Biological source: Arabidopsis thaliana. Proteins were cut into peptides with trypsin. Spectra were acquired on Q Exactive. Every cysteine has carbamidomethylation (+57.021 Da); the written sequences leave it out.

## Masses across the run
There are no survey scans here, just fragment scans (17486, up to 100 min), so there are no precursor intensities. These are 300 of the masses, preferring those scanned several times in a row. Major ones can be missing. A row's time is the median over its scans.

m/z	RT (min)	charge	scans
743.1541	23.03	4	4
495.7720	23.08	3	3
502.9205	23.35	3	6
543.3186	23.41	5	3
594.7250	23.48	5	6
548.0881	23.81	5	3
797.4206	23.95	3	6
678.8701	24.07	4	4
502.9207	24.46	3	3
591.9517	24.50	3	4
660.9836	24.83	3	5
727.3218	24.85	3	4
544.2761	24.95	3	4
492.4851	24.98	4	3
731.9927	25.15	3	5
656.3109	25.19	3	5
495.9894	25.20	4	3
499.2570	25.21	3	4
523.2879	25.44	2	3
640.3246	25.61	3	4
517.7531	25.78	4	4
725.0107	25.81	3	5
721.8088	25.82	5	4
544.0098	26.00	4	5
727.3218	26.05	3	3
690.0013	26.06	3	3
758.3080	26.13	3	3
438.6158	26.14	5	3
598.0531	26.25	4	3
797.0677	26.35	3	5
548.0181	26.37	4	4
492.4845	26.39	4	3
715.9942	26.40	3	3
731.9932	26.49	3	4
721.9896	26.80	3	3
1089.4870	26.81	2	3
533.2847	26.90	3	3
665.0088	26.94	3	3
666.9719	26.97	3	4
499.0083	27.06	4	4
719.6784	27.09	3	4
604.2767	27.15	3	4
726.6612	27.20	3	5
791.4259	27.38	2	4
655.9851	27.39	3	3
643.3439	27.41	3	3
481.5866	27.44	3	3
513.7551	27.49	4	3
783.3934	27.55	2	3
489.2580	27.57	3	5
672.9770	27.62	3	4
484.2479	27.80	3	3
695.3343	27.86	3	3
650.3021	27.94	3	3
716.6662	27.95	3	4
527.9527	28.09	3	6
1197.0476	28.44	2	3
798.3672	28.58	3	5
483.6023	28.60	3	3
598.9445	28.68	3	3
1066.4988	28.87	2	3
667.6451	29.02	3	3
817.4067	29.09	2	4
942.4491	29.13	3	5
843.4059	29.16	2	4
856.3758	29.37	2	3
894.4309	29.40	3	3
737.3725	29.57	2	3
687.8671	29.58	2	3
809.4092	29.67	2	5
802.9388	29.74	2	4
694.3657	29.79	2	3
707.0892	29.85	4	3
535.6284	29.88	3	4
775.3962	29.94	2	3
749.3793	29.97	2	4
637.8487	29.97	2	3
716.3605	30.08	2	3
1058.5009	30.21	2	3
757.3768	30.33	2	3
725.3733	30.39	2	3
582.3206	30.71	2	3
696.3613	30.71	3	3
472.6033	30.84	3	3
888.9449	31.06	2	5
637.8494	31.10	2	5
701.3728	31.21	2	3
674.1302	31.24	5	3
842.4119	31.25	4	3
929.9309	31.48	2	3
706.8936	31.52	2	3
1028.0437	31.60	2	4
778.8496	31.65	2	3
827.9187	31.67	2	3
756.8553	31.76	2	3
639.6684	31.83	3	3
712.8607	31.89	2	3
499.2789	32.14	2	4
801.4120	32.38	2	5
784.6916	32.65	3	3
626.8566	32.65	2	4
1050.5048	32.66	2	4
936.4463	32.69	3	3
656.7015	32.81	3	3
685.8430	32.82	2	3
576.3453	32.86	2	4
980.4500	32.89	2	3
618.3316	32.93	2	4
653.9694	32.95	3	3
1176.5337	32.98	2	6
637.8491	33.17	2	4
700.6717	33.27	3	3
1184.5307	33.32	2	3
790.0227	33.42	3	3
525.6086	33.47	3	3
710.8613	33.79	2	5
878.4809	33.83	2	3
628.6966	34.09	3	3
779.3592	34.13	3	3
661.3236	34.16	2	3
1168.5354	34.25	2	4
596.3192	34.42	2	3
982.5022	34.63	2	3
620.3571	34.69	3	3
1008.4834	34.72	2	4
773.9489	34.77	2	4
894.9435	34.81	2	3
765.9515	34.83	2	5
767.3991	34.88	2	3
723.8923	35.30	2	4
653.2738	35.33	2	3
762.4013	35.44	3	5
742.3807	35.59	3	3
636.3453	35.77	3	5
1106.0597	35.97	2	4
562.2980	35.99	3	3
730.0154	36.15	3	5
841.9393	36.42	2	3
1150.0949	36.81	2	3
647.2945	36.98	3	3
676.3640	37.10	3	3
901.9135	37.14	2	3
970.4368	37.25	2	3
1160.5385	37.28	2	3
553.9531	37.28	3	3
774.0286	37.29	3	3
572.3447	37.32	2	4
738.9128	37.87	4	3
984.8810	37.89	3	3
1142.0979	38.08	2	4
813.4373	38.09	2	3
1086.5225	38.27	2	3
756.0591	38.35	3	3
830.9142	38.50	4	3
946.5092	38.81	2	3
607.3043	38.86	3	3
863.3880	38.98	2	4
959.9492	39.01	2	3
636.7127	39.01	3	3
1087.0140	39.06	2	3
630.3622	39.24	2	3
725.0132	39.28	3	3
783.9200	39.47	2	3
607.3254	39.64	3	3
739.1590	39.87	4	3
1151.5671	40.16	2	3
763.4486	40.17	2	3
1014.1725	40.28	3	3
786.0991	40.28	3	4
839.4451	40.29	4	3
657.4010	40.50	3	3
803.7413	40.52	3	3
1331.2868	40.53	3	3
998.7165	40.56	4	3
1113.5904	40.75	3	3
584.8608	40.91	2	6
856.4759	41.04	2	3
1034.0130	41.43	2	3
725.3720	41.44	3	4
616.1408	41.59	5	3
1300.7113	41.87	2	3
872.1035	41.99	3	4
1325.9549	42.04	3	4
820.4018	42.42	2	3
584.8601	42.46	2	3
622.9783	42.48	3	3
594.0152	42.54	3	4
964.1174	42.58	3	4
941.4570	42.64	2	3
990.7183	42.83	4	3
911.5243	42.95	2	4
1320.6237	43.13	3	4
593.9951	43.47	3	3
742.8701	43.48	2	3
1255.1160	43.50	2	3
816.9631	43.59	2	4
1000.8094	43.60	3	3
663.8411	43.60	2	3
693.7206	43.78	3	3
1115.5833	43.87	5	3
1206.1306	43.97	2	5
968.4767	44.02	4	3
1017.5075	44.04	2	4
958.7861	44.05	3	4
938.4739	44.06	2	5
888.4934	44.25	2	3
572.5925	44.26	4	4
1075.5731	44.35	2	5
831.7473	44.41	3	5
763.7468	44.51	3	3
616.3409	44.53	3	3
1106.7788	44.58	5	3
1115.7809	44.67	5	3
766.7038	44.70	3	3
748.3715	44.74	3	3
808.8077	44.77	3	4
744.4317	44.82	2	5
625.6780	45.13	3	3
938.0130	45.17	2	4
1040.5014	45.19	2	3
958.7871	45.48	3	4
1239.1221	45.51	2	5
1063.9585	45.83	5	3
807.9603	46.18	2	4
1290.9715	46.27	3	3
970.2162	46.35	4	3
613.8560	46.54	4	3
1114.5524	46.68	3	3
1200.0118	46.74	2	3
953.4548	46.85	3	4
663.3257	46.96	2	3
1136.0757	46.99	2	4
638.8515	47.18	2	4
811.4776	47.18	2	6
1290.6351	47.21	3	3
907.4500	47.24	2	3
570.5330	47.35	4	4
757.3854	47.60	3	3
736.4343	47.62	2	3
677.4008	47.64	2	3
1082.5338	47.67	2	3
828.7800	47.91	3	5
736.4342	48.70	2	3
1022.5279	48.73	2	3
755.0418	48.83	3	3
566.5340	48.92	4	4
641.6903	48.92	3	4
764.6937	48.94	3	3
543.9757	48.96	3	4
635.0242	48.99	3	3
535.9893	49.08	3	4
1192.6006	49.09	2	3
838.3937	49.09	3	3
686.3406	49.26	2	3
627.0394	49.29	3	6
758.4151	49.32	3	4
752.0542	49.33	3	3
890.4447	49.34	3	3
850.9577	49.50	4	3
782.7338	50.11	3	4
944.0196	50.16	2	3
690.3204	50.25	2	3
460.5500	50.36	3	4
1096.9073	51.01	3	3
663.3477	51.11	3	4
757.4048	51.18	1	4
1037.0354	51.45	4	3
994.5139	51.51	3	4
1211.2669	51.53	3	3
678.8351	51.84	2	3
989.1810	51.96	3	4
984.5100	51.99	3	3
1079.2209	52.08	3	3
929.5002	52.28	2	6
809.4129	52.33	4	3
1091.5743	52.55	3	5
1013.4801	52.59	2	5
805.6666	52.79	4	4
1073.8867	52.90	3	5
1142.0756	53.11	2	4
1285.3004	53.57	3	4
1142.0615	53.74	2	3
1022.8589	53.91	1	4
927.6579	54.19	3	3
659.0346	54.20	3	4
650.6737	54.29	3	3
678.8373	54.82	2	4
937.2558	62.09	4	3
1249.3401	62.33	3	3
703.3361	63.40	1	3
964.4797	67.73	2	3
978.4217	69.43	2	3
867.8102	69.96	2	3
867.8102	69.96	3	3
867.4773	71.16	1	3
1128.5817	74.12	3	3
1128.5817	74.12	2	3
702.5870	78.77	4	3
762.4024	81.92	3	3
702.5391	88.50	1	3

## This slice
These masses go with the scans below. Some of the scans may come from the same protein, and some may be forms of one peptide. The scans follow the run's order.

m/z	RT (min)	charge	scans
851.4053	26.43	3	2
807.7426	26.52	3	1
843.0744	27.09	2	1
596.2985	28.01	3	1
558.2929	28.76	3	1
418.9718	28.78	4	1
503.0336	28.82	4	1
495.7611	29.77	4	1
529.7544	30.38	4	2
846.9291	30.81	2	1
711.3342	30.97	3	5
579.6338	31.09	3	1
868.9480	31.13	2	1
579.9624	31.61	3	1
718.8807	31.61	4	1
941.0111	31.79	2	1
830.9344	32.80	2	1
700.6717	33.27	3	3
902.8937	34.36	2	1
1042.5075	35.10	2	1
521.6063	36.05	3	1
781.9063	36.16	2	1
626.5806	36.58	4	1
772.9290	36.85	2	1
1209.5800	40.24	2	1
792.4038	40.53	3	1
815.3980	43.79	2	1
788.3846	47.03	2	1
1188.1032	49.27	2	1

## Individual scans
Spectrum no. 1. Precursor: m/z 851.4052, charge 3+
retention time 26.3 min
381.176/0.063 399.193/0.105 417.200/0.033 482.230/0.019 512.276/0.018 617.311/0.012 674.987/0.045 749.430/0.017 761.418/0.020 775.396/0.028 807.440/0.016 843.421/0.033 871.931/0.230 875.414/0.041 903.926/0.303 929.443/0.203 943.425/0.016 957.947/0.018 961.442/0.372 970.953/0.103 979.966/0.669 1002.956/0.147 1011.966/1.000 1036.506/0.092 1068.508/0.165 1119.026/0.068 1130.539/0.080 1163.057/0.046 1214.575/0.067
Matched peaks:
1011.966  y19^2+
979.966  y19-64^2+
961.442  y18^2+
903.926  y17^2+
871.931  y17-64^2+
929.443  y18-64^2+
1068.508  y20^2+
1002.956  y19-18^2+
399.193  b4-18
1036.506  y20-64^2+
1119.026  y21^2+
875.414  y16^2+
417.200  b4
843.421  y16-64^2+
775.396  y7
512.276  b5-18
Proposed peptides:
1. LDSTITN[+0.9840]GSNNTTGPM[+15.9949]RPIESSSR: favoured, 80%
2. LDSTITN[+0.9840]GSNNTTGP[+15.9949]MRPIESSSR: outside chance, 10%
Same sequence; the site is what is uncertain.
From: Pyruvate, phosphate dikinase regulatory protein 1, chloroplastic (RP1, O49562)

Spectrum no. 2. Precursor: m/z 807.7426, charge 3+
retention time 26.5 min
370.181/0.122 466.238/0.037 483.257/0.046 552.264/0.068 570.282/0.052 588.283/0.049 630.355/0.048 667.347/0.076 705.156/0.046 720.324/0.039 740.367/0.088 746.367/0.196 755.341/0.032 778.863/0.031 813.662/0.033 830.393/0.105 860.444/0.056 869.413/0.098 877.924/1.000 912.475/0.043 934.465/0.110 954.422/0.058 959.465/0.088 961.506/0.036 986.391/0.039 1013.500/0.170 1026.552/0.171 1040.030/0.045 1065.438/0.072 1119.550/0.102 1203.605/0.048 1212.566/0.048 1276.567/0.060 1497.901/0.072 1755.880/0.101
Matched peaks:
877.924  y16^2+
746.367  y21^3+
1013.500  y19^2+
934.465  y17^2+
869.413  y16-17^2+
860.444  y8
630.355  y6
1203.605  y11
483.257  b5
466.238  b5-17
961.506  y9
778.863  y14^2+
Proposed peptides:
1. ALPNSAIPTSEHNQTTEANQAVK: probable, 90%
From: Protein KAKU4 (KAKU4, Q949W6)

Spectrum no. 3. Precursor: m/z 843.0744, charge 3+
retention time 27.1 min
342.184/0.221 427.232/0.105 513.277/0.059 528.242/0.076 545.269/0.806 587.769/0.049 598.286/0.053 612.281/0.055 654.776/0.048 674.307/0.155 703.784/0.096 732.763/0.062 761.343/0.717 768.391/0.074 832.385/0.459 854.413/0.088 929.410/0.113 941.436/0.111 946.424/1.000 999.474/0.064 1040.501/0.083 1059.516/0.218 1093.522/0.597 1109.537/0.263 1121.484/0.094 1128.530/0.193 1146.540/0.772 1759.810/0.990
Matched peaks:
946.424  y9
1759.810  y18
545.269  y5
1146.540  y11
761.343  y7
1093.522  y22^2+
832.385  y8
1059.516  y10
1128.530  y11-18
674.307  y6
427.232  internal PNSK
1040.501  b21^2+
528.242  y5-17
598.286  b12^2+
Proposed peptides:
1. NLNPNSKPAGSDSVSLNASEPGSER: probable, 90%
From: Pyruvate, phosphate dikinase regulatory protein 1, chloroplastic (RP1, O49562)

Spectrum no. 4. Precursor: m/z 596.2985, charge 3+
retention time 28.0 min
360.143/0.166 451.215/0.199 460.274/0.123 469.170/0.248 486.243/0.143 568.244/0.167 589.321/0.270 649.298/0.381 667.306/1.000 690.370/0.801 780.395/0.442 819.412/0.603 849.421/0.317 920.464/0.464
Matched peaks:
667.306  b6
690.370  y6
819.412  y7
920.464  y8
780.395  b7
649.298  b6-18
849.421  b8-18
589.321  y5
469.170  internal HDSE
360.143  internal ETE
460.274  y4
Proposed peptides:
1. VVHDSELSTETEEIAK: probable, 90%
From: Homoserine dehydrogenase (At5g21060, F4K6Y9)

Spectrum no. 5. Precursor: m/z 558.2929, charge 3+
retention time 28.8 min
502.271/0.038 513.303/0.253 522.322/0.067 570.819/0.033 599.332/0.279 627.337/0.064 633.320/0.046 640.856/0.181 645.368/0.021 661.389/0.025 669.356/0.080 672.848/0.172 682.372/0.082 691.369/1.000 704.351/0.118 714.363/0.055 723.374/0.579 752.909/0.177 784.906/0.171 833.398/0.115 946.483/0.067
Matched peaks:
691.369  y12-64^2+
723.374  y12^2+
599.332  y10^2+
513.303  y8^2+
672.848  y11^2+
522.322  y4
714.363  y12-18^2+
570.819  y9^2+
661.389  y5-17
Proposed peptides:
1. NITM[+15.9949]GDSFIRPHLR: probable, 90%
From: Histidinol-phosphate aminotransferase 1, chloroplastic (HISN6A, B9DHD3)

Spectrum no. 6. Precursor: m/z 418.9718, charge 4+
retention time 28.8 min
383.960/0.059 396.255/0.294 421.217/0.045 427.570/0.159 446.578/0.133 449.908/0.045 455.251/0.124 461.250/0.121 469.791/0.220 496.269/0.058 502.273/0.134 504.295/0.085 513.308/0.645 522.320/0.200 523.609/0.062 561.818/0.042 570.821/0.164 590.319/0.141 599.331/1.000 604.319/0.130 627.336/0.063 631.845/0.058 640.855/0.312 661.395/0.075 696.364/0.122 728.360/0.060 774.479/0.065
Same neutral mass as scan 5, at another charge and at about the same time. Shared peaks include scan 5's y4, y8^2+, y9^2+ and y10^2+.
Matched peaks:
599.331  y10^2+
513.308  y8^2+
396.255  y6^2+
469.791  y7^2+
522.320  y4
570.821  y9^2+
504.295  internal SFIR
661.395  y5-17
774.479  y6-17
561.818  y9-18^2+
Proposed peptides:
1. NITM[+15.9949]GDSFIRPHLR: probable, 90%
From: Histidinol-phosphate aminotransferase 1, chloroplastic (HISN6A, B9DHD3)

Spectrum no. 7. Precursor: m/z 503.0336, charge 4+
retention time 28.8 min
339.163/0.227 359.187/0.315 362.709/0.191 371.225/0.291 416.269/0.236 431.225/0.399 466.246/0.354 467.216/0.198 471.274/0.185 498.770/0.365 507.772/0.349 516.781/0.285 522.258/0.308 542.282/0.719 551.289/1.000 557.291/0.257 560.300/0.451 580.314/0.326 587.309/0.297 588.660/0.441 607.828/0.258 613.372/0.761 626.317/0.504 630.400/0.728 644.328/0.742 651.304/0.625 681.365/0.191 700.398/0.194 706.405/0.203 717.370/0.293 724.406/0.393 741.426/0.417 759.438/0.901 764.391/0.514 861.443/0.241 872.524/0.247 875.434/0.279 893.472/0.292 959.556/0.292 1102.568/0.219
Matched peaks:
759.438  y7
613.372  y6-17
630.400  y6
560.300  b10-18^2+
741.426  y7-18
498.770  precursor-17^4+
580.314  b5-18
359.187  b6-18^2+
717.370  b6-18
959.556  y9
371.225  y7-18^2+
516.781  b9-18^2+
872.524  y8
339.163  b3-17
706.405  y13^2+
681.365  b12-18^2+
471.274  y13^3+
Proposed peptides:
1. QVQEIHLTTSLEQGGIKK: probable, 90%
From: hypothetical protein (AT9943_LOCUS11870, A0A7G2ES73)

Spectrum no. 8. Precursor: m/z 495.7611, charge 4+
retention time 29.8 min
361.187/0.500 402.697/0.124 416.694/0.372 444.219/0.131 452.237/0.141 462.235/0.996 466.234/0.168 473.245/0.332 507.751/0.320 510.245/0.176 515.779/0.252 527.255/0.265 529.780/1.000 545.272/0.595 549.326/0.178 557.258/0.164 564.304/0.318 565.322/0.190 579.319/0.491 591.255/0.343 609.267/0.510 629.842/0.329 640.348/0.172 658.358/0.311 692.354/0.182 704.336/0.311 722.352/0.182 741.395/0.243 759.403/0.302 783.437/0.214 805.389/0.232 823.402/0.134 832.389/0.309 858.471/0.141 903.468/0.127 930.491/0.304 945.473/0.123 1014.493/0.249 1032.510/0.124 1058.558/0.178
Matched peaks:
529.780  b9^2+
462.235  y4
545.272  y5-64
609.267  y5
361.187  y3
579.319  b10^2+
591.255  y5-18
629.842  b11^2+
564.304  b15^3+
704.336  y6-18
658.358  y6-64
930.491  b8
759.403  y7-64
805.389  y7-18
783.437  b7
722.352  y6
549.326  b5
1058.558  b9
858.471  y8-64
823.402  y7
444.219  y4-18
903.468  b16^2+
1032.510  y9-18
Proposed peptides:
1. LLANHPHFQVTLM[+15.9949]TADR: secure, 99%
From: Probable N-acetyl-gamma-glutamyl-phosphate reductase, chloroplastic (At2g19940, Q93Z70)

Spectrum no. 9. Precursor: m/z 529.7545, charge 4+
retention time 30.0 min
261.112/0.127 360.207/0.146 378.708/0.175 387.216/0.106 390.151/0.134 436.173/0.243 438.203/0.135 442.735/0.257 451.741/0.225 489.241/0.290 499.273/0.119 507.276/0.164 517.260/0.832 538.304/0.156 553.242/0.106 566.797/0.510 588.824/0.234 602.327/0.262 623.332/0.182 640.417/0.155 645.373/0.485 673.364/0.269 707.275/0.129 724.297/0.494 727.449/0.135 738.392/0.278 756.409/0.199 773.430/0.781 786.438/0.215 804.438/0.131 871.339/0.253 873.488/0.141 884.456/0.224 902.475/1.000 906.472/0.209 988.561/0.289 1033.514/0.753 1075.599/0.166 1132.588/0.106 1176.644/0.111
Matched peaks:
902.475  y7
517.260  y8^2+
773.430  y6
1033.514  y8
566.797  y9^2+
724.297  b6
645.373  y5
489.241  b4-64
442.735  y7-18^2+
871.339  b7
451.741  y7^2+
884.456  y7-18
756.409  y6-17
623.332  y10^2+
378.708  y6-17^2+
707.275  b6-17
553.242  b4
387.216  y6^2+
1132.588  y9
Proposed peptides:
1. LM[+15.9949]EYGNM[+15.9949]LVMEQENVKR: secure, 99%
From: Ribulose bisphosphate carboxylase/oxygenase activase, chloroplastic (RCA, P10896)

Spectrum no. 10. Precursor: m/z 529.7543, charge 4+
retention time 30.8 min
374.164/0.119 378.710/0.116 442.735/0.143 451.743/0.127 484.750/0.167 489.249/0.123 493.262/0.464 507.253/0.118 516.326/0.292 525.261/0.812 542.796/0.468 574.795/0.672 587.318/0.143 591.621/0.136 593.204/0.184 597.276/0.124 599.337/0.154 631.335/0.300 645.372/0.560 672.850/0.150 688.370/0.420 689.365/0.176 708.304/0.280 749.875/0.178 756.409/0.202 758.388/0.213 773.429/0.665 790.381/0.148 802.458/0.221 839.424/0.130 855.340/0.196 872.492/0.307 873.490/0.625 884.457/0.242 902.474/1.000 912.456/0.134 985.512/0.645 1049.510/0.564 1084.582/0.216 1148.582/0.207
The same precursor as scan 9. A modification may sit on another residue here, which would move the fragments between the two sites. Recurring here: scan 9's y5, y6, y7 and y7^2+.
Matched peaks:
902.474  y7
525.261  y8^2+
574.795  y9^2+
773.429  y6
985.512  y8-64
1049.510  y8
645.372  y5
542.796  y9-64^2+
493.262  y8-64^2+
631.335  y10^2+
516.326  y4
708.304  b6
884.457  y7-18
1084.582  y9-64
758.388  y13-64^2+
1148.582  y9
756.409  y6-17
855.340  b7
599.337  y10-64^2+
790.381  y13^2+
442.735  y7-18^2+
451.743  y7^2+
378.710  y6-17^2+
Proposed peptides:
1. LMEYGNM[+15.9949]LVM[+15.9949]EQENVKR: probable, 95%
2. LM[+15.9949]EYGNMLVM[+15.9949]EQENVKR: outside chance, 5%
Same sequence; the site is what is uncertain.
From: Ribulose bisphosphate carboxylase/oxygenase activase, chloroplastic (RCA, P10896)

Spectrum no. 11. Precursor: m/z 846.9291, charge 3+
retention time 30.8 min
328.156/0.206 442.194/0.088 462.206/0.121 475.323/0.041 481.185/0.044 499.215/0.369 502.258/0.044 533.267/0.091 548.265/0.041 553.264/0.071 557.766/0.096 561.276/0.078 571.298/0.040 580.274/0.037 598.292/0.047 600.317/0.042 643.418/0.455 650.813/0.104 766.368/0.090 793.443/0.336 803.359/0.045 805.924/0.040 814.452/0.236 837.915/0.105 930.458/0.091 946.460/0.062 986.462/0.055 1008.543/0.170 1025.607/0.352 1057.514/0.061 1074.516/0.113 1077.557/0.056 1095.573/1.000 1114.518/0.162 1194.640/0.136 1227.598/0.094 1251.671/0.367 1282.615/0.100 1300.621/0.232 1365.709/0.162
Matched peaks: none
Proposed peptides: unidentified

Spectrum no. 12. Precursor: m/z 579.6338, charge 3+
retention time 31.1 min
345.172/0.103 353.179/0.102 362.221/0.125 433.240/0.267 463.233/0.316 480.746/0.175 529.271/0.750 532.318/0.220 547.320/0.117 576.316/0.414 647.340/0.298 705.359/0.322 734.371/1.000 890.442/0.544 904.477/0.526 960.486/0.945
Matched peaks:
734.371  y7
890.442  b8
904.477  y9
576.316  b5
705.359  b6
463.233  b4
647.340  y6
433.240  y4
532.318  y5
353.179  b6^2+
Proposed peptides:
1. HVPEIEQGLSDVAQSK: secure, 99%
From: Probable N-acetyl-gamma-glutamyl-phosphate reductase, chloroplastic (At2g19940, Q93Z70)

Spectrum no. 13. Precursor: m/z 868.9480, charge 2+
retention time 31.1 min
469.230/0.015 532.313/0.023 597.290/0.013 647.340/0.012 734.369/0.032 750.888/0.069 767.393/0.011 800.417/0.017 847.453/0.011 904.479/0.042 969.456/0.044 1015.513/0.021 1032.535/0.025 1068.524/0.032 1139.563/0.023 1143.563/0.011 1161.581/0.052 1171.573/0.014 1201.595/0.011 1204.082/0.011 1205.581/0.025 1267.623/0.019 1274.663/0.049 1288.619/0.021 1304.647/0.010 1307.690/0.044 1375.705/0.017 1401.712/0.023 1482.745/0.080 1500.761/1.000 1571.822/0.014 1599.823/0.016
The same neutral mass as scan 12, in a different charge state and at about the same time. Recurring here: that scan's y5, y6, y7 and y9.
Matched peaks:
1500.761  y14
1482.745  y14-18
750.888  y14^2+
1161.581  y11
1274.663  y12
904.479  y9
734.369  y7
1205.581  b11
1032.535  y10
532.313  y5
1015.513  y10-17
800.417  y15^2+
1375.705  b13
1599.823  y15
469.230  internal PEIE
597.290  internal PEIEQ
647.340  y6
847.453  y8
1143.563  y11-18
1304.647  b12
Proposed peptides:
1. HVPEIEQGLSDVAQSK: secure, 99%
From: Probable N-acetyl-gamma-glutamyl-phosphate reductase, chloroplastic (At2g19940, Q93Z70)

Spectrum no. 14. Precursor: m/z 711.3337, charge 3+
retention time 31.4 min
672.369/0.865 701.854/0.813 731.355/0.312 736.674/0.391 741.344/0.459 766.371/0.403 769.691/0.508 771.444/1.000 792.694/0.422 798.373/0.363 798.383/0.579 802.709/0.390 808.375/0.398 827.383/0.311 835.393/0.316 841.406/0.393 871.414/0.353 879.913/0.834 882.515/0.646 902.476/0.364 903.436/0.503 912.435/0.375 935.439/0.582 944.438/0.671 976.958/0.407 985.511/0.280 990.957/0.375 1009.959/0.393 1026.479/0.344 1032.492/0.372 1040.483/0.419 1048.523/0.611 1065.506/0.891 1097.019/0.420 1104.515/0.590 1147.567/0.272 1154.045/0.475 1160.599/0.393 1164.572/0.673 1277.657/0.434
Against scan 10, the neutral mass is about 15.99 Da heavier. Shared peaks include scan 10's y7. Shifted by that mass, divided by the ion's charge: scan 10's y8 to 1065.506, y9 to 1164.572, y13^2+ to 798.383.
Matched peaks:
1065.506  y8
879.913  y14^2+
1164.572  y9
944.438  y15^2+
935.439  y15-18^2+
798.383  y13^2+
1277.657  y10
1009.959  y16^2+
912.435  y15-64^2+
902.476  y7
Proposed peptides:
1. LMEYGNM[+15.9949]LVM[+31.9898]EQENVKR: probable, 90%
From: Ribulose bisphosphate carboxylase/oxygenase activase, chloroplastic (RCA, P10896)

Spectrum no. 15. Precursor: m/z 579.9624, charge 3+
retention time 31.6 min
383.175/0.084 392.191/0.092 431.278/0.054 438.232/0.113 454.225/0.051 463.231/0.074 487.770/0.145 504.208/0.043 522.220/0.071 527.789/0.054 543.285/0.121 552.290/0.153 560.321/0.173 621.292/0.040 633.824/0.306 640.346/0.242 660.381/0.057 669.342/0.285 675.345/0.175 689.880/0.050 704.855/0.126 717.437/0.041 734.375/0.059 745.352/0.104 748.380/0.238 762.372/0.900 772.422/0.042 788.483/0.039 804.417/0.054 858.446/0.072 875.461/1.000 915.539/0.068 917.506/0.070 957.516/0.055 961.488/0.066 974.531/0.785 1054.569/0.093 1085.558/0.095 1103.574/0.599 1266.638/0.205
Matched peaks:
875.461  y7
762.372  y6
974.531  y8
1103.574  y9
633.824  y10^2+
669.342  y11^2+
748.380  y13^2+
1266.638  y10
675.345  y5
560.321  y4
552.290  y9^2+
487.770  y8^2+
704.855  y12^2+
543.285  y4-17
438.232  y7^2+
745.352  y6-17
1085.558  y9-18
431.278  y3
Proposed peptides:
1. EISAAYEVLSDEQKR: secure, 99%
From: hypothetical protein (AT9943_LOCUS5972, A0A7G2E8T0)

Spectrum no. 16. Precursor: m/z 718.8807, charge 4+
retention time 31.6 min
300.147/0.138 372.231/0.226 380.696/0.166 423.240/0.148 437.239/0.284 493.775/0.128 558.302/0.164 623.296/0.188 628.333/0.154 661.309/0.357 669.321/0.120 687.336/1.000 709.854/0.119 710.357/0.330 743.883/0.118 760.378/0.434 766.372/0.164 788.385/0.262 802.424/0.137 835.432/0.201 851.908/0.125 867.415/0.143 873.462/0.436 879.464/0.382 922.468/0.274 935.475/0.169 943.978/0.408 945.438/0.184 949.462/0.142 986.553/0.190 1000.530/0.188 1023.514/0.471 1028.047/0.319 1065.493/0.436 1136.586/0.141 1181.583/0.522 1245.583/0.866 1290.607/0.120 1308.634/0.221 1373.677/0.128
Matched peaks:
687.336  y7
1245.583  y12
1181.583  y12-64
873.462  b8
760.378  b7
943.978  y18^2+
879.464  y17^2+
661.309  b6
437.239  b8^2+
788.385  y8
986.553  b9
1000.530  y19^2+
623.296  y12^2+
935.475  y18-17^2+
380.696  b7^2+
558.302  b10^2+
628.333  b12-18^2+
493.775  b9^2+
1373.677  y13
669.321  y7-18
743.883  y14^2+
Proposed peptides:
1. ALSDHHVLLEGTLLKPNM[+15.9949]VTPGSDSPK: probable, 90%
From: Fructose-bisphosphate aldolase 8, cytosolic (FBA8, Q9LF98)

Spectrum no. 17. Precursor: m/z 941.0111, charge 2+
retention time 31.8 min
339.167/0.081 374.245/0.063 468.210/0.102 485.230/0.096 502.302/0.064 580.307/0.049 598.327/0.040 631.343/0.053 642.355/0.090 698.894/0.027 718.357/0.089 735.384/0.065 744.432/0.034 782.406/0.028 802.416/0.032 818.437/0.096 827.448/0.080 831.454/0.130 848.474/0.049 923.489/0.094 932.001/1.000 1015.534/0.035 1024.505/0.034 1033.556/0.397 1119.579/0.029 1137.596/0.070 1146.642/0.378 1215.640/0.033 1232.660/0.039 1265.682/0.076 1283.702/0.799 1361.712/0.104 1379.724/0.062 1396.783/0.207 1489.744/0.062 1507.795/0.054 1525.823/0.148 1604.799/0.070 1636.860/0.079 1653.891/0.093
Against scan 7, this peptide measures about 128.10 Da lighter. Shifted by that mass, divided by the ion's charge: that scan's y6 to 502.302 (y5 here), y7 to 631.343 (y6 here), y8 to 744.432 (y7 here), y9 to 831.454 (y8 here), y13^2+ to 642.355 (y12^2+ here).
Matched peaks:
932.001  precursor-18^2+
1283.702  y12
1033.556  y10
1146.642  y11
1396.783  y13
1525.823  y14
831.454  y8
1361.712  b12-18
468.210  b4-17
818.437  y15-18^2+
485.230  b4
1653.891  y15
642.355  y12^2+
718.357  b6-17
339.167  b3-17
827.448  y15^2+
1636.860  y15-17
1265.682  y12-18
1137.596  b10
1604.799  b15-17
735.384  b6
502.302  y5
374.245  y4
1379.724  b12
1507.795  b13
631.343  y6
580.307  b5-18
848.474  b7
598.327  b5
1232.660  b11-18
1015.534  y10-18
744.432  y7
802.416  b15-18^2+
1119.579  b10-18
698.894  y13^2+
Proposed peptides:
1. QVQEIHLTTSLEQGGIK: secure, 99%
From: hypothetical protein (AT9943_LOCUS11870, A0A7G2ES73)

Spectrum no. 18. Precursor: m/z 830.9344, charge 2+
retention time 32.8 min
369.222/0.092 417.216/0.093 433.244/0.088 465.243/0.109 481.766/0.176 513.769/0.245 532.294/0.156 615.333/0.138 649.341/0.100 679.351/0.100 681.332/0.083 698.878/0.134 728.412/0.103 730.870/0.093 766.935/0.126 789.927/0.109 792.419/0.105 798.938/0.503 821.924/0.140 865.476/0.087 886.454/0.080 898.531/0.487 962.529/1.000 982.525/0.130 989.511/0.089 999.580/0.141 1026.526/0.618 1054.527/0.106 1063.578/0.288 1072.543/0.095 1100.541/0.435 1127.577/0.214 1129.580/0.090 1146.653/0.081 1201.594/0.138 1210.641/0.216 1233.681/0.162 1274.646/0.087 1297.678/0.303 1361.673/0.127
Matched peaks:
962.529  y8-64
1026.526  y8
798.938  precursor-64^2+
1297.678  y11-64
1063.578  y9-64
513.769  y8^2+
1210.641  y10-64
1127.577  y9
481.766  y8-64^2+
532.294  y4
821.924  precursor-18^2+
615.333  y5-64
698.878  y12-64^2+
982.525  b9
1361.673  y11
465.243  y7^2+
792.419  y6
728.412  y6-64
649.341  y11-64^2+
730.870  y12^2+
369.222  b4-18
1129.580  b10
433.244  y7-64^2+
1274.646  y10
865.476  y7-64
681.332  y11^2+
Proposed peptides:
1. VTVSFTPHLM[+15.9949]PM[+15.9949]IR: secure, 99%
From: Probable N-acetyl-gamma-glutamyl-phosphate reductase, chloroplastic (At2g19940, Q93Z70)

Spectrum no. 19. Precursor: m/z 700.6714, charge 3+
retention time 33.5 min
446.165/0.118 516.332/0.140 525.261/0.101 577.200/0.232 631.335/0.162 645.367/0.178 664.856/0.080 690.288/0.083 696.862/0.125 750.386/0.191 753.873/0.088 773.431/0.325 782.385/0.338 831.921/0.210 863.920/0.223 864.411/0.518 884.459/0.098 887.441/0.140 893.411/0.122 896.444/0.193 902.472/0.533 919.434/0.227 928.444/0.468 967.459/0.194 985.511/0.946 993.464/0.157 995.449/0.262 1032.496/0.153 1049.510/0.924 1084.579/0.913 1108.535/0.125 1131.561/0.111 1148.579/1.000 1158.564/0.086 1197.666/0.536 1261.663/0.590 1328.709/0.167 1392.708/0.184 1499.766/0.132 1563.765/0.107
Compared with scan 10, this peptide measures about 16.00 Da lighter. Recurring here: that scan's y4, y5, y6, y7, y8, y8^2+, y9 and y10^2+. Moved by the same mass, divided by the ion's charge: that scan's y13^2+ to 782.385.
Matched peaks:
1148.579  y9
985.511  y8-64
1049.510  y8
1084.579  y9-64
1261.663  y10
1197.666  y10-64
902.472  y7
928.444  y15^2+
782.385  y13^2+
773.431  y6
919.434  y15-18^2+
863.920  y14^2+
831.921  y14-64^2+
896.444  y15-64^2+
750.386  y13-64^2+
1392.708  y11
645.367  y5
1328.709  y11-64
631.335  y10^2+
1032.496  y8-17
516.332  y4
1499.766  y13-64
696.862  y11^2+
1131.561  y9-17
1563.765  y13
525.261  y8^2+
884.459  y7-18
753.873  y12^2+
690.288  b6-18
664.856  y11-64^2+
Proposed peptides:
1. LMEYGNMLVM[+15.9949]EQENVKR: secure, 99%
From: Ribulose bisphosphate carboxylase/oxygenase activase, chloroplastic (RCA, P10896)

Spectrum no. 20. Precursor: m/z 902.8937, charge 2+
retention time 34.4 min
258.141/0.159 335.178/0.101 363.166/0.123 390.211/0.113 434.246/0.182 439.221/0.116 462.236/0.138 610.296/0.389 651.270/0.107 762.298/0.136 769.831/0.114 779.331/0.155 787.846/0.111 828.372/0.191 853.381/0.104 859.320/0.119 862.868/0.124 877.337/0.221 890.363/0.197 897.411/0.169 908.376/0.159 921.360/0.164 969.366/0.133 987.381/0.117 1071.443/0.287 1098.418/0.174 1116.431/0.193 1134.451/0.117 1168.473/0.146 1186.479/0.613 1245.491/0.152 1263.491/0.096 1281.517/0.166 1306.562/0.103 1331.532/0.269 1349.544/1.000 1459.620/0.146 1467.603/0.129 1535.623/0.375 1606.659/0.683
Matched peaks:
1349.544  b12-17
890.363  b8-18
897.411  y7
908.376  b8
258.141  y2-18
762.298  b7-18
1134.451  b10
439.221  y3
651.270  b6
Proposed peptides:
1. EGPPVFEQPEMTYEK and an aluminium ion in place of three protons (+23.958 Da), position not fixed by the fragments: uncertain, 40%
From: Ribulose bisphosphate carboxylase/oxygenase activase, chloroplastic (RCA, P10896), if the peptide is right

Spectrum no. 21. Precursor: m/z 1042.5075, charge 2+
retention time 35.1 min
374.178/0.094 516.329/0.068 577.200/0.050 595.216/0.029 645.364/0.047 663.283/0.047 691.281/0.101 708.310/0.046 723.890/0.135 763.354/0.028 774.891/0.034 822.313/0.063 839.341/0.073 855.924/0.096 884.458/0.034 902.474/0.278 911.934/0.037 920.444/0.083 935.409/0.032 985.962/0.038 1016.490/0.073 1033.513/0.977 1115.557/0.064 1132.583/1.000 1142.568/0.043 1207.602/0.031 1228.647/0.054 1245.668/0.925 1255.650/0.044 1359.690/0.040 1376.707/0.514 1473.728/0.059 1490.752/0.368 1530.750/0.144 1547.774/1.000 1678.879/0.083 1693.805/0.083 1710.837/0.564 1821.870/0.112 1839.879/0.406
Relative to scan 19, the neutral mass is about 15.99 Da lighter. Shared peaks include scan 19's y4 and y7. Moved by the same mass: that scan's y8 to 1033.513, y9 to 1132.583, y10 to 1245.668, y11 to 1376.707, y13 to 1547.774.
Matched peaks:
1547.774  y13
1132.583  y9
1033.513  y8
1245.668  y10
1710.837  y14
1376.707  y11
1839.879  y15
1490.752  y12
902.474  y7
1530.750  y13-17
1821.870  y15-18
691.281  b6-17
855.924  y14^2+
374.178  b3
920.444  y15^2+
1693.805  y14-17
839.341  b7
1016.490  y8-17
516.329  y4
1115.557  y9-17
822.313  b7-17
1473.728  y12-17
1228.647  y10-17
708.310  b6
1359.690  y11-17
985.962  y16^2+
911.934  y15-17^2+
884.458  y7-18
935.409  b8-17
Proposed peptides:
1. LMEYGNMLVMEQENVKR: secure, 99%
From: Ribulose bisphosphate carboxylase/oxygenase activase, chloroplastic (RCA, P10896)

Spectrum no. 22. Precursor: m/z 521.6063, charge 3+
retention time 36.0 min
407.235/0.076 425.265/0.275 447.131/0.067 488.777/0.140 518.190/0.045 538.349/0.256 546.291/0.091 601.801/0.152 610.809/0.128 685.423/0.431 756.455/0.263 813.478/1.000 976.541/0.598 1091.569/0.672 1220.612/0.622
Matched peaks:
813.478  y7
1091.569  y9
1220.612  y10
976.541  y8
685.423  y5
425.265  y3
756.455  y6
538.349  y4
601.801  y10-18^2+
488.777  y8^2+
610.809  y10^2+
546.291  y9^2+
Proposed peptides:
1. VGSVEDYGAFIHLR: secure, 99%
From: hypothetical protein (AT9943_LOCUS11870, A0A7G2ES73)

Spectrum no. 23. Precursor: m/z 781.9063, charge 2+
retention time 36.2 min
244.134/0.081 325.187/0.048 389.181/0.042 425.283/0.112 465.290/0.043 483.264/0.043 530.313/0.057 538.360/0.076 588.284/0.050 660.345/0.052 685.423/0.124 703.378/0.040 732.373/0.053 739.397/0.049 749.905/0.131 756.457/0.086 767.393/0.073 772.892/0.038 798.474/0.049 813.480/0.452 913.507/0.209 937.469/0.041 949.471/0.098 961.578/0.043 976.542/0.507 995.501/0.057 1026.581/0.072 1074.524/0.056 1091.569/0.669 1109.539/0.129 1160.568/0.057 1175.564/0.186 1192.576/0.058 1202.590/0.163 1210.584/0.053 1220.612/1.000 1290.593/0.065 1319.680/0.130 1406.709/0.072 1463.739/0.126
Same neutral mass as scan 22, at another charge and at about the same time. Shared peaks include scan 22's y5, y6, y7, y8, y9 and y10.
Matched peaks:
1220.612  y10
1091.569  y9
976.542  y8
813.480  y7
1319.680  y11
1463.739  y13
685.423  y5
756.457  y6
1406.709  y12
732.373  y13^2+
660.345  y11^2+
325.187  b4-18
Proposed peptides:
1. VGSVEDYGAFIHLR: secure, 99%
From: hypothetical protein (AT9943_LOCUS11870, A0A7G2ES73)

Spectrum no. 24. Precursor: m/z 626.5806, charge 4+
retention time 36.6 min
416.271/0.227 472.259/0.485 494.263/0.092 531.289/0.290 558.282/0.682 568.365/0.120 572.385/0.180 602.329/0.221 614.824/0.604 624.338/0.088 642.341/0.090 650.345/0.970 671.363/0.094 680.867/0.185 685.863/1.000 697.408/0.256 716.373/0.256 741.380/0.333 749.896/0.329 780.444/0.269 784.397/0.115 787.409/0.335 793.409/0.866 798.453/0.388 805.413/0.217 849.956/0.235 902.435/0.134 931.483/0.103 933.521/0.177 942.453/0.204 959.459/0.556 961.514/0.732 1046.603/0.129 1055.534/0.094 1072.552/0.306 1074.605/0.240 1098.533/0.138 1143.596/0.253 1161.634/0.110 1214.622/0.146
Matched peaks:
961.514  b8
959.459  y10
472.259  b8-18^2+
798.453  b7
787.409  y8
1072.552  y11
531.289  y5
780.444  b7-18
697.408  b6
716.373  y7
1143.596  y12
1074.605  b9
849.956  b16-18^2+
416.271  y4
602.329  y6
680.867  b12^2+
933.521  a8
1214.622  y13
902.435  y9
1046.603  a9
568.365  b5
1161.634  b10
1055.534  y11-17
Proposed peptides:
1. RVQLAETYLSQAALGDANADAIGR: secure, 99%
From: Ribulose bisphosphate carboxylase/oxygenase activase, chloroplastic (RCA, P10896)

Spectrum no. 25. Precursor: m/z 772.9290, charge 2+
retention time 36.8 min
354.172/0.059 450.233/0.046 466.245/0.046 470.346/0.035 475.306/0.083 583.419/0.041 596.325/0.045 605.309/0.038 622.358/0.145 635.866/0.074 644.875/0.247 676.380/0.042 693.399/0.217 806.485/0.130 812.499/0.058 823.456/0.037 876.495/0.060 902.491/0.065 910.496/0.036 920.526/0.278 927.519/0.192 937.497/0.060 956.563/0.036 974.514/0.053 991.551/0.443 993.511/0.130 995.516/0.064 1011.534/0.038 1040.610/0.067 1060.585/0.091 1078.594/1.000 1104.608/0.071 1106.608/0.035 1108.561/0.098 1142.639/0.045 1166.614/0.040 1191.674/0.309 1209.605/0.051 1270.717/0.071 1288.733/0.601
Matched peaks:
1078.594  y10
1288.733  y12
991.551  y9
1191.674  y11
920.526  y8
644.875  y12^2+
693.399  y6
622.358  y5
806.485  y7
1060.585  y10-18
635.866  y12-18^2+
1270.717  y12-18
354.172  b4
974.514  y9-17
450.233  b5-17
1166.614  b12-18
Proposed peptides:
1. AANPLSANLAFNTIK: secure, 99%
From: Dicarboxylate transporter 1, chloroplastic (DIT1, Q9LXV3)

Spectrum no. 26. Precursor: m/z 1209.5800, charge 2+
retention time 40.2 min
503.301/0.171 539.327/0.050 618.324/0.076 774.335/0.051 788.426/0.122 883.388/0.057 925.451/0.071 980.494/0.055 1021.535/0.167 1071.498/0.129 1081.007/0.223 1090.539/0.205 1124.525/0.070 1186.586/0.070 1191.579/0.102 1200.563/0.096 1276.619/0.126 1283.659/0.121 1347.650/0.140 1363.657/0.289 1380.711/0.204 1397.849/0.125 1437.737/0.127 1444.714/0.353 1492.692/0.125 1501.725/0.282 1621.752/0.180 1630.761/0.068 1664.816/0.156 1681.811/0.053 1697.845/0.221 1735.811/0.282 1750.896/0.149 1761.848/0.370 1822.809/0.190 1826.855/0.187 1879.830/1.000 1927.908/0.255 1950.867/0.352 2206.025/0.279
Matched peaks:
1761.848  y16
1444.714  y13
1501.725  y14
1697.845  y16-64
1380.711  y13-64
1822.809  b17-18
1664.816  y15
1347.650  y12
1437.737  y14-64
1283.659  y12-64
1200.563  precursor-18^2+
925.451  y8
Proposed peptides:
1. LDANENPYGPPPEVFEALGNM[+15.9949]K: probable, 90%
From: Histidinol-phosphate aminotransferase 1, chloroplastic (HISN6A, B9DHD3)

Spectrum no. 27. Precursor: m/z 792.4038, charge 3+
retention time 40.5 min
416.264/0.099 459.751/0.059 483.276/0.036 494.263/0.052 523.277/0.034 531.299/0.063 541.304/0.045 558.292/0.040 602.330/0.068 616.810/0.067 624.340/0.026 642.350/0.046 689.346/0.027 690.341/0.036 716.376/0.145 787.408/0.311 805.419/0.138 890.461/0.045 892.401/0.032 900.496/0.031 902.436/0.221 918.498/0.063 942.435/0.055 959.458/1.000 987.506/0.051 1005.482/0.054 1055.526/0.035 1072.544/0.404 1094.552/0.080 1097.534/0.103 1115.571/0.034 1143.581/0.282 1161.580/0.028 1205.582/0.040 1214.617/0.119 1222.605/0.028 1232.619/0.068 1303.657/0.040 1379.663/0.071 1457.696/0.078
Against scan 24, this peptide measures about 128.10 Da lighter. The peaks in common include scan 24's y6, y7, y8, y9, y10, y11, y12 and y13.
Matched peaks:
959.458  y10
1072.544  y11
787.408  y8
1143.581  y12
902.436  y9
716.376  y7
805.419  b7
1214.617  y13
416.264  y4
1457.696  y15
602.330  y6
1232.619  b11
918.498  b8
531.299  y5
942.435  y10-17
642.350  b6
541.304  b5
1303.657  b12
1055.526  y11-17
900.496  b8-18
1161.580  b10
624.340  b6-18
Proposed peptides:
1. VQLAETYLS[+27.9949]QAALGDANADAIGR: probable, 85%
From: Ribulose bisphosphate carboxylase/oxygenase activase, chloroplastic (RCA, P10896)

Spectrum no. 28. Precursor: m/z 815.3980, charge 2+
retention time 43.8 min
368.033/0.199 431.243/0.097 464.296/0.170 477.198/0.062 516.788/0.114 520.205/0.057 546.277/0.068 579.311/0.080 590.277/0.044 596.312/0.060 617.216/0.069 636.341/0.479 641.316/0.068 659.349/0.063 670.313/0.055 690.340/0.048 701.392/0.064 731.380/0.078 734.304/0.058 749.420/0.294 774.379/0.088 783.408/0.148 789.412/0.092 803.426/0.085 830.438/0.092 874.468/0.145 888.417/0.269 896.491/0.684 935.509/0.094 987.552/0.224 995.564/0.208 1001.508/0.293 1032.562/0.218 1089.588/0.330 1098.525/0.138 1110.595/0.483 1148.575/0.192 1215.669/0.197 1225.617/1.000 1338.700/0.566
Matched peaks:
1225.617  y11
896.491  y8
1338.700  y12
1110.595  y10
636.341  y6
749.420  y7
995.564  y9
464.296  y4
579.311  y5
617.216  b6-18
477.198  internal DDVF
734.304  b7
520.205  b5
Proposed peptides:
1. SGM[+15.9949]IDDVFIGDFLGK: secure, 99%
From: Ribulose bisphosphate carboxylase/oxygenase activase, chloroplastic (At1g73110, A0A5S9WTY3)
Likely interfering peptide: DSPLDIIAINDTGGVK (2+), giving b6 641.316, y7 690.340, y8 803.426, y9 874.468, y10 987.552, y12 1215.669

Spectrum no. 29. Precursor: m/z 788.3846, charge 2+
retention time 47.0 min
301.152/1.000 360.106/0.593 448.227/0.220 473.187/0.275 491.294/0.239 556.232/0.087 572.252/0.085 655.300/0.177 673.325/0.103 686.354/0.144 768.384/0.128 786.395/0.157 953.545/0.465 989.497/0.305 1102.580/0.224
Matched peaks:
301.152  y3
360.106  b3
473.187  b4
448.227  y4
655.300  b6-18
786.395  b7
768.384  b7-18
572.252  b5
Proposed peptides:
1. DEDIVTLVDQFPGQ: probable, 90%
From: Ribulose bisphosphate carboxylase/oxygenase activase, chloroplastic (RCA, P10896)

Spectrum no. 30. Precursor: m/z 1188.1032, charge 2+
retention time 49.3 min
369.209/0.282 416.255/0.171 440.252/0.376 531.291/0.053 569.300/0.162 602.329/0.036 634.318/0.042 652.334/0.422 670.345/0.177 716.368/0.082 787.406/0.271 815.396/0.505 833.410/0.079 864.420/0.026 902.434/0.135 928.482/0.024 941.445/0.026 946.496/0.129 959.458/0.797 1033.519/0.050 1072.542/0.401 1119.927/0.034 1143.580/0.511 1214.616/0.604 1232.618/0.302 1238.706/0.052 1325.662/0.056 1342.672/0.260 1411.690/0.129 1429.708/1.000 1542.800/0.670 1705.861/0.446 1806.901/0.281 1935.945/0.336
The same neutral mass as scan 27, in a different charge state, but 9 min later. A modification may sit on another residue here, which would move the fragments between the two sites. Recurring here: that scan's y6, y7, y8, y9, y10, y11, y12 and y13.
Matched peaks:
1429.708  y15
959.458  y10
1542.800  y16
1214.616  y13
1143.580  y12
815.396  b7-18
1705.861  y17
652.334  b6-18
1072.542  y11
440.252  b4
1935.945  y19
1232.618  b11
369.209  b3
1806.901  y18
787.406  y8
1342.672  y14
670.345  b6
569.300  b5
902.434  y9
1411.690  y15-18
946.496  b8
716.368  y7
833.410  b7
1325.662  y14-17
531.291  y5
1033.519  b9
602.329  y6
941.445  y10-18
928.482  b8-18
Proposed peptides:
1. [+27.9949]-VQLAETYLSQAALGDANADAIGR: probable, 90%
From: Ribulose bisphosphate carboxylase/oxygenase activase, chloroplastic (RCA, P10896)

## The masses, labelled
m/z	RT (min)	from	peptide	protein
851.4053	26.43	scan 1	LDSTITN[+0.9840]GSNNTTGPM[+15.9949]RPIESSSR (site uncertain)	RP1
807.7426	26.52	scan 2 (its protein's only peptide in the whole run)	ALPNSAIPTSEHNQTTEANQAVK	KAKU4 (rests on one peptide)
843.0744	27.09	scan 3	NLNPNSKPAGSDSVSLNASEPGSER	RP1
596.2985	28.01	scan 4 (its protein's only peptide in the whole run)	VVHDSELSTETEEIAK	Homoserine dehydrogenase (F4K6Y9) (rests on one peptide)
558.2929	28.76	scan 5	NITM[+15.9949]GDSFIRPHLR	HISN6A
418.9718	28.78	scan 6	NITM[+15.9949]GDSFIRPHLR	HISN6A
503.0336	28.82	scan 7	QVQEIHLTTSLEQGGIKK	hypothetical protein (A0A7G2ES73)
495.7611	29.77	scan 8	LLANHPHFQVTLM[+15.9949]TADR	At2g19940
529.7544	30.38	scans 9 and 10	LM[+15.9949]EYGNM[+15.9949]LVMEQENVKR	RCA
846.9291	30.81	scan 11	no label	-
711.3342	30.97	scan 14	LMEYGNM[+15.9949]LVM[+31.9898]EQENVKR	RCA
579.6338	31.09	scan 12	HVPEIEQGLSDVAQSK	At2g19940
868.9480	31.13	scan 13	HVPEIEQGLSDVAQSK	At2g19940
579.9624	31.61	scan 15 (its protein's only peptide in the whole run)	EISAAYEVLSDEQKR	hypothetical protein (A0A7G2E8T0) (rests on one peptide)
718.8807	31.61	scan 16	ALSDHHVLLEGTLLKPNM[+15.9949]VTPGSDSPK	FBA8
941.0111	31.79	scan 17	QVQEIHLTTSLEQGGIK	hypothetical protein (A0A7G2ES73)
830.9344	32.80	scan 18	VTVSFTPHLM[+15.9949]PM[+15.9949]IR	At2g19940
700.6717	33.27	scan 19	LMEYGNMLVM[+15.9949]EQENVKR	RCA
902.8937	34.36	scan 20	EGPPVFEQPEMTYEK and an aluminium ion in place of three protons (+23.958 Da), position not fixed by the fragments (only a guess)	RCA, if the peptide is right
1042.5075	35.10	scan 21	LMEYGNMLVMEQENVKR	RCA
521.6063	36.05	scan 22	VGSVEDYGAFIHLR	hypothetical protein (A0A7G2ES73)
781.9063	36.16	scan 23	VGSVEDYGAFIHLR	hypothetical protein (A0A7G2ES73)
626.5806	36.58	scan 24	RVQLAETYLSQAALGDANADAIGR	RCA
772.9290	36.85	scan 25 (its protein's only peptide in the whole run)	AANPLSANLAFNTIK	DIT1 (rests on one peptide)
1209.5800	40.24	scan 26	LDANENPYGPPPEVFEALGNM[+15.9949]K	HISN6A
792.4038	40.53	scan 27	VQLAETYLS[+27.9949]QAALGDANADAIGR	RCA
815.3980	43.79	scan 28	SGM[+15.9949]IDDVFIGDFLGK	Ribulose bisphosphate carboxylase/oxygenase activase, chloroplastic (A0A5S9WTY3)
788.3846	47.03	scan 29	DEDIVTLVDQFPGQ	RCA
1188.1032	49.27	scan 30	[+27.9949]-VQLAETYLSQAALGDANADAIGR	RCA

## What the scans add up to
- Scans 1 and 3: 2 peptides of Pyruvate, phosphate dikinase regulatory protein 1, chloroplastic (RP1, O49562). These scans cover residues 19-43 and 67-90 of its 403 residues.
- Scans 5, 6 and 26: 2 peptides of Histidinol-phosphate aminotransferase 1, chloroplastic (HISN6A, B9DHD3). These scans cover residues 53-66 and 94-115 of its 417 residues.
- Scans 7, 17, 22 and 23: 3 peptides of hypothetical protein (AT9943_LOCUS11870, A0A7G2ES73). These scans cover residues 200-213 and 362-379 of its 712 residues.
- Scans 8, 12, 13 and 18: 3 peptides of Probable N-acetyl-gamma-glutamyl-phosphate reductase, chloroplastic (At2g19940, Q93Z70). These scans cover residues 77-93 and 266-295 of its 401 residues.
- Scans 9, 10, 14, 19, 21, 24, 27, 29 and 30: 4 peptides of Ribulose bisphosphate carboxylase/oxygenase activase, chloroplastic (RCA, P10896). These scans cover residues 327-340 and 393-432 of its 474 residues. Scan 20 may belong here too.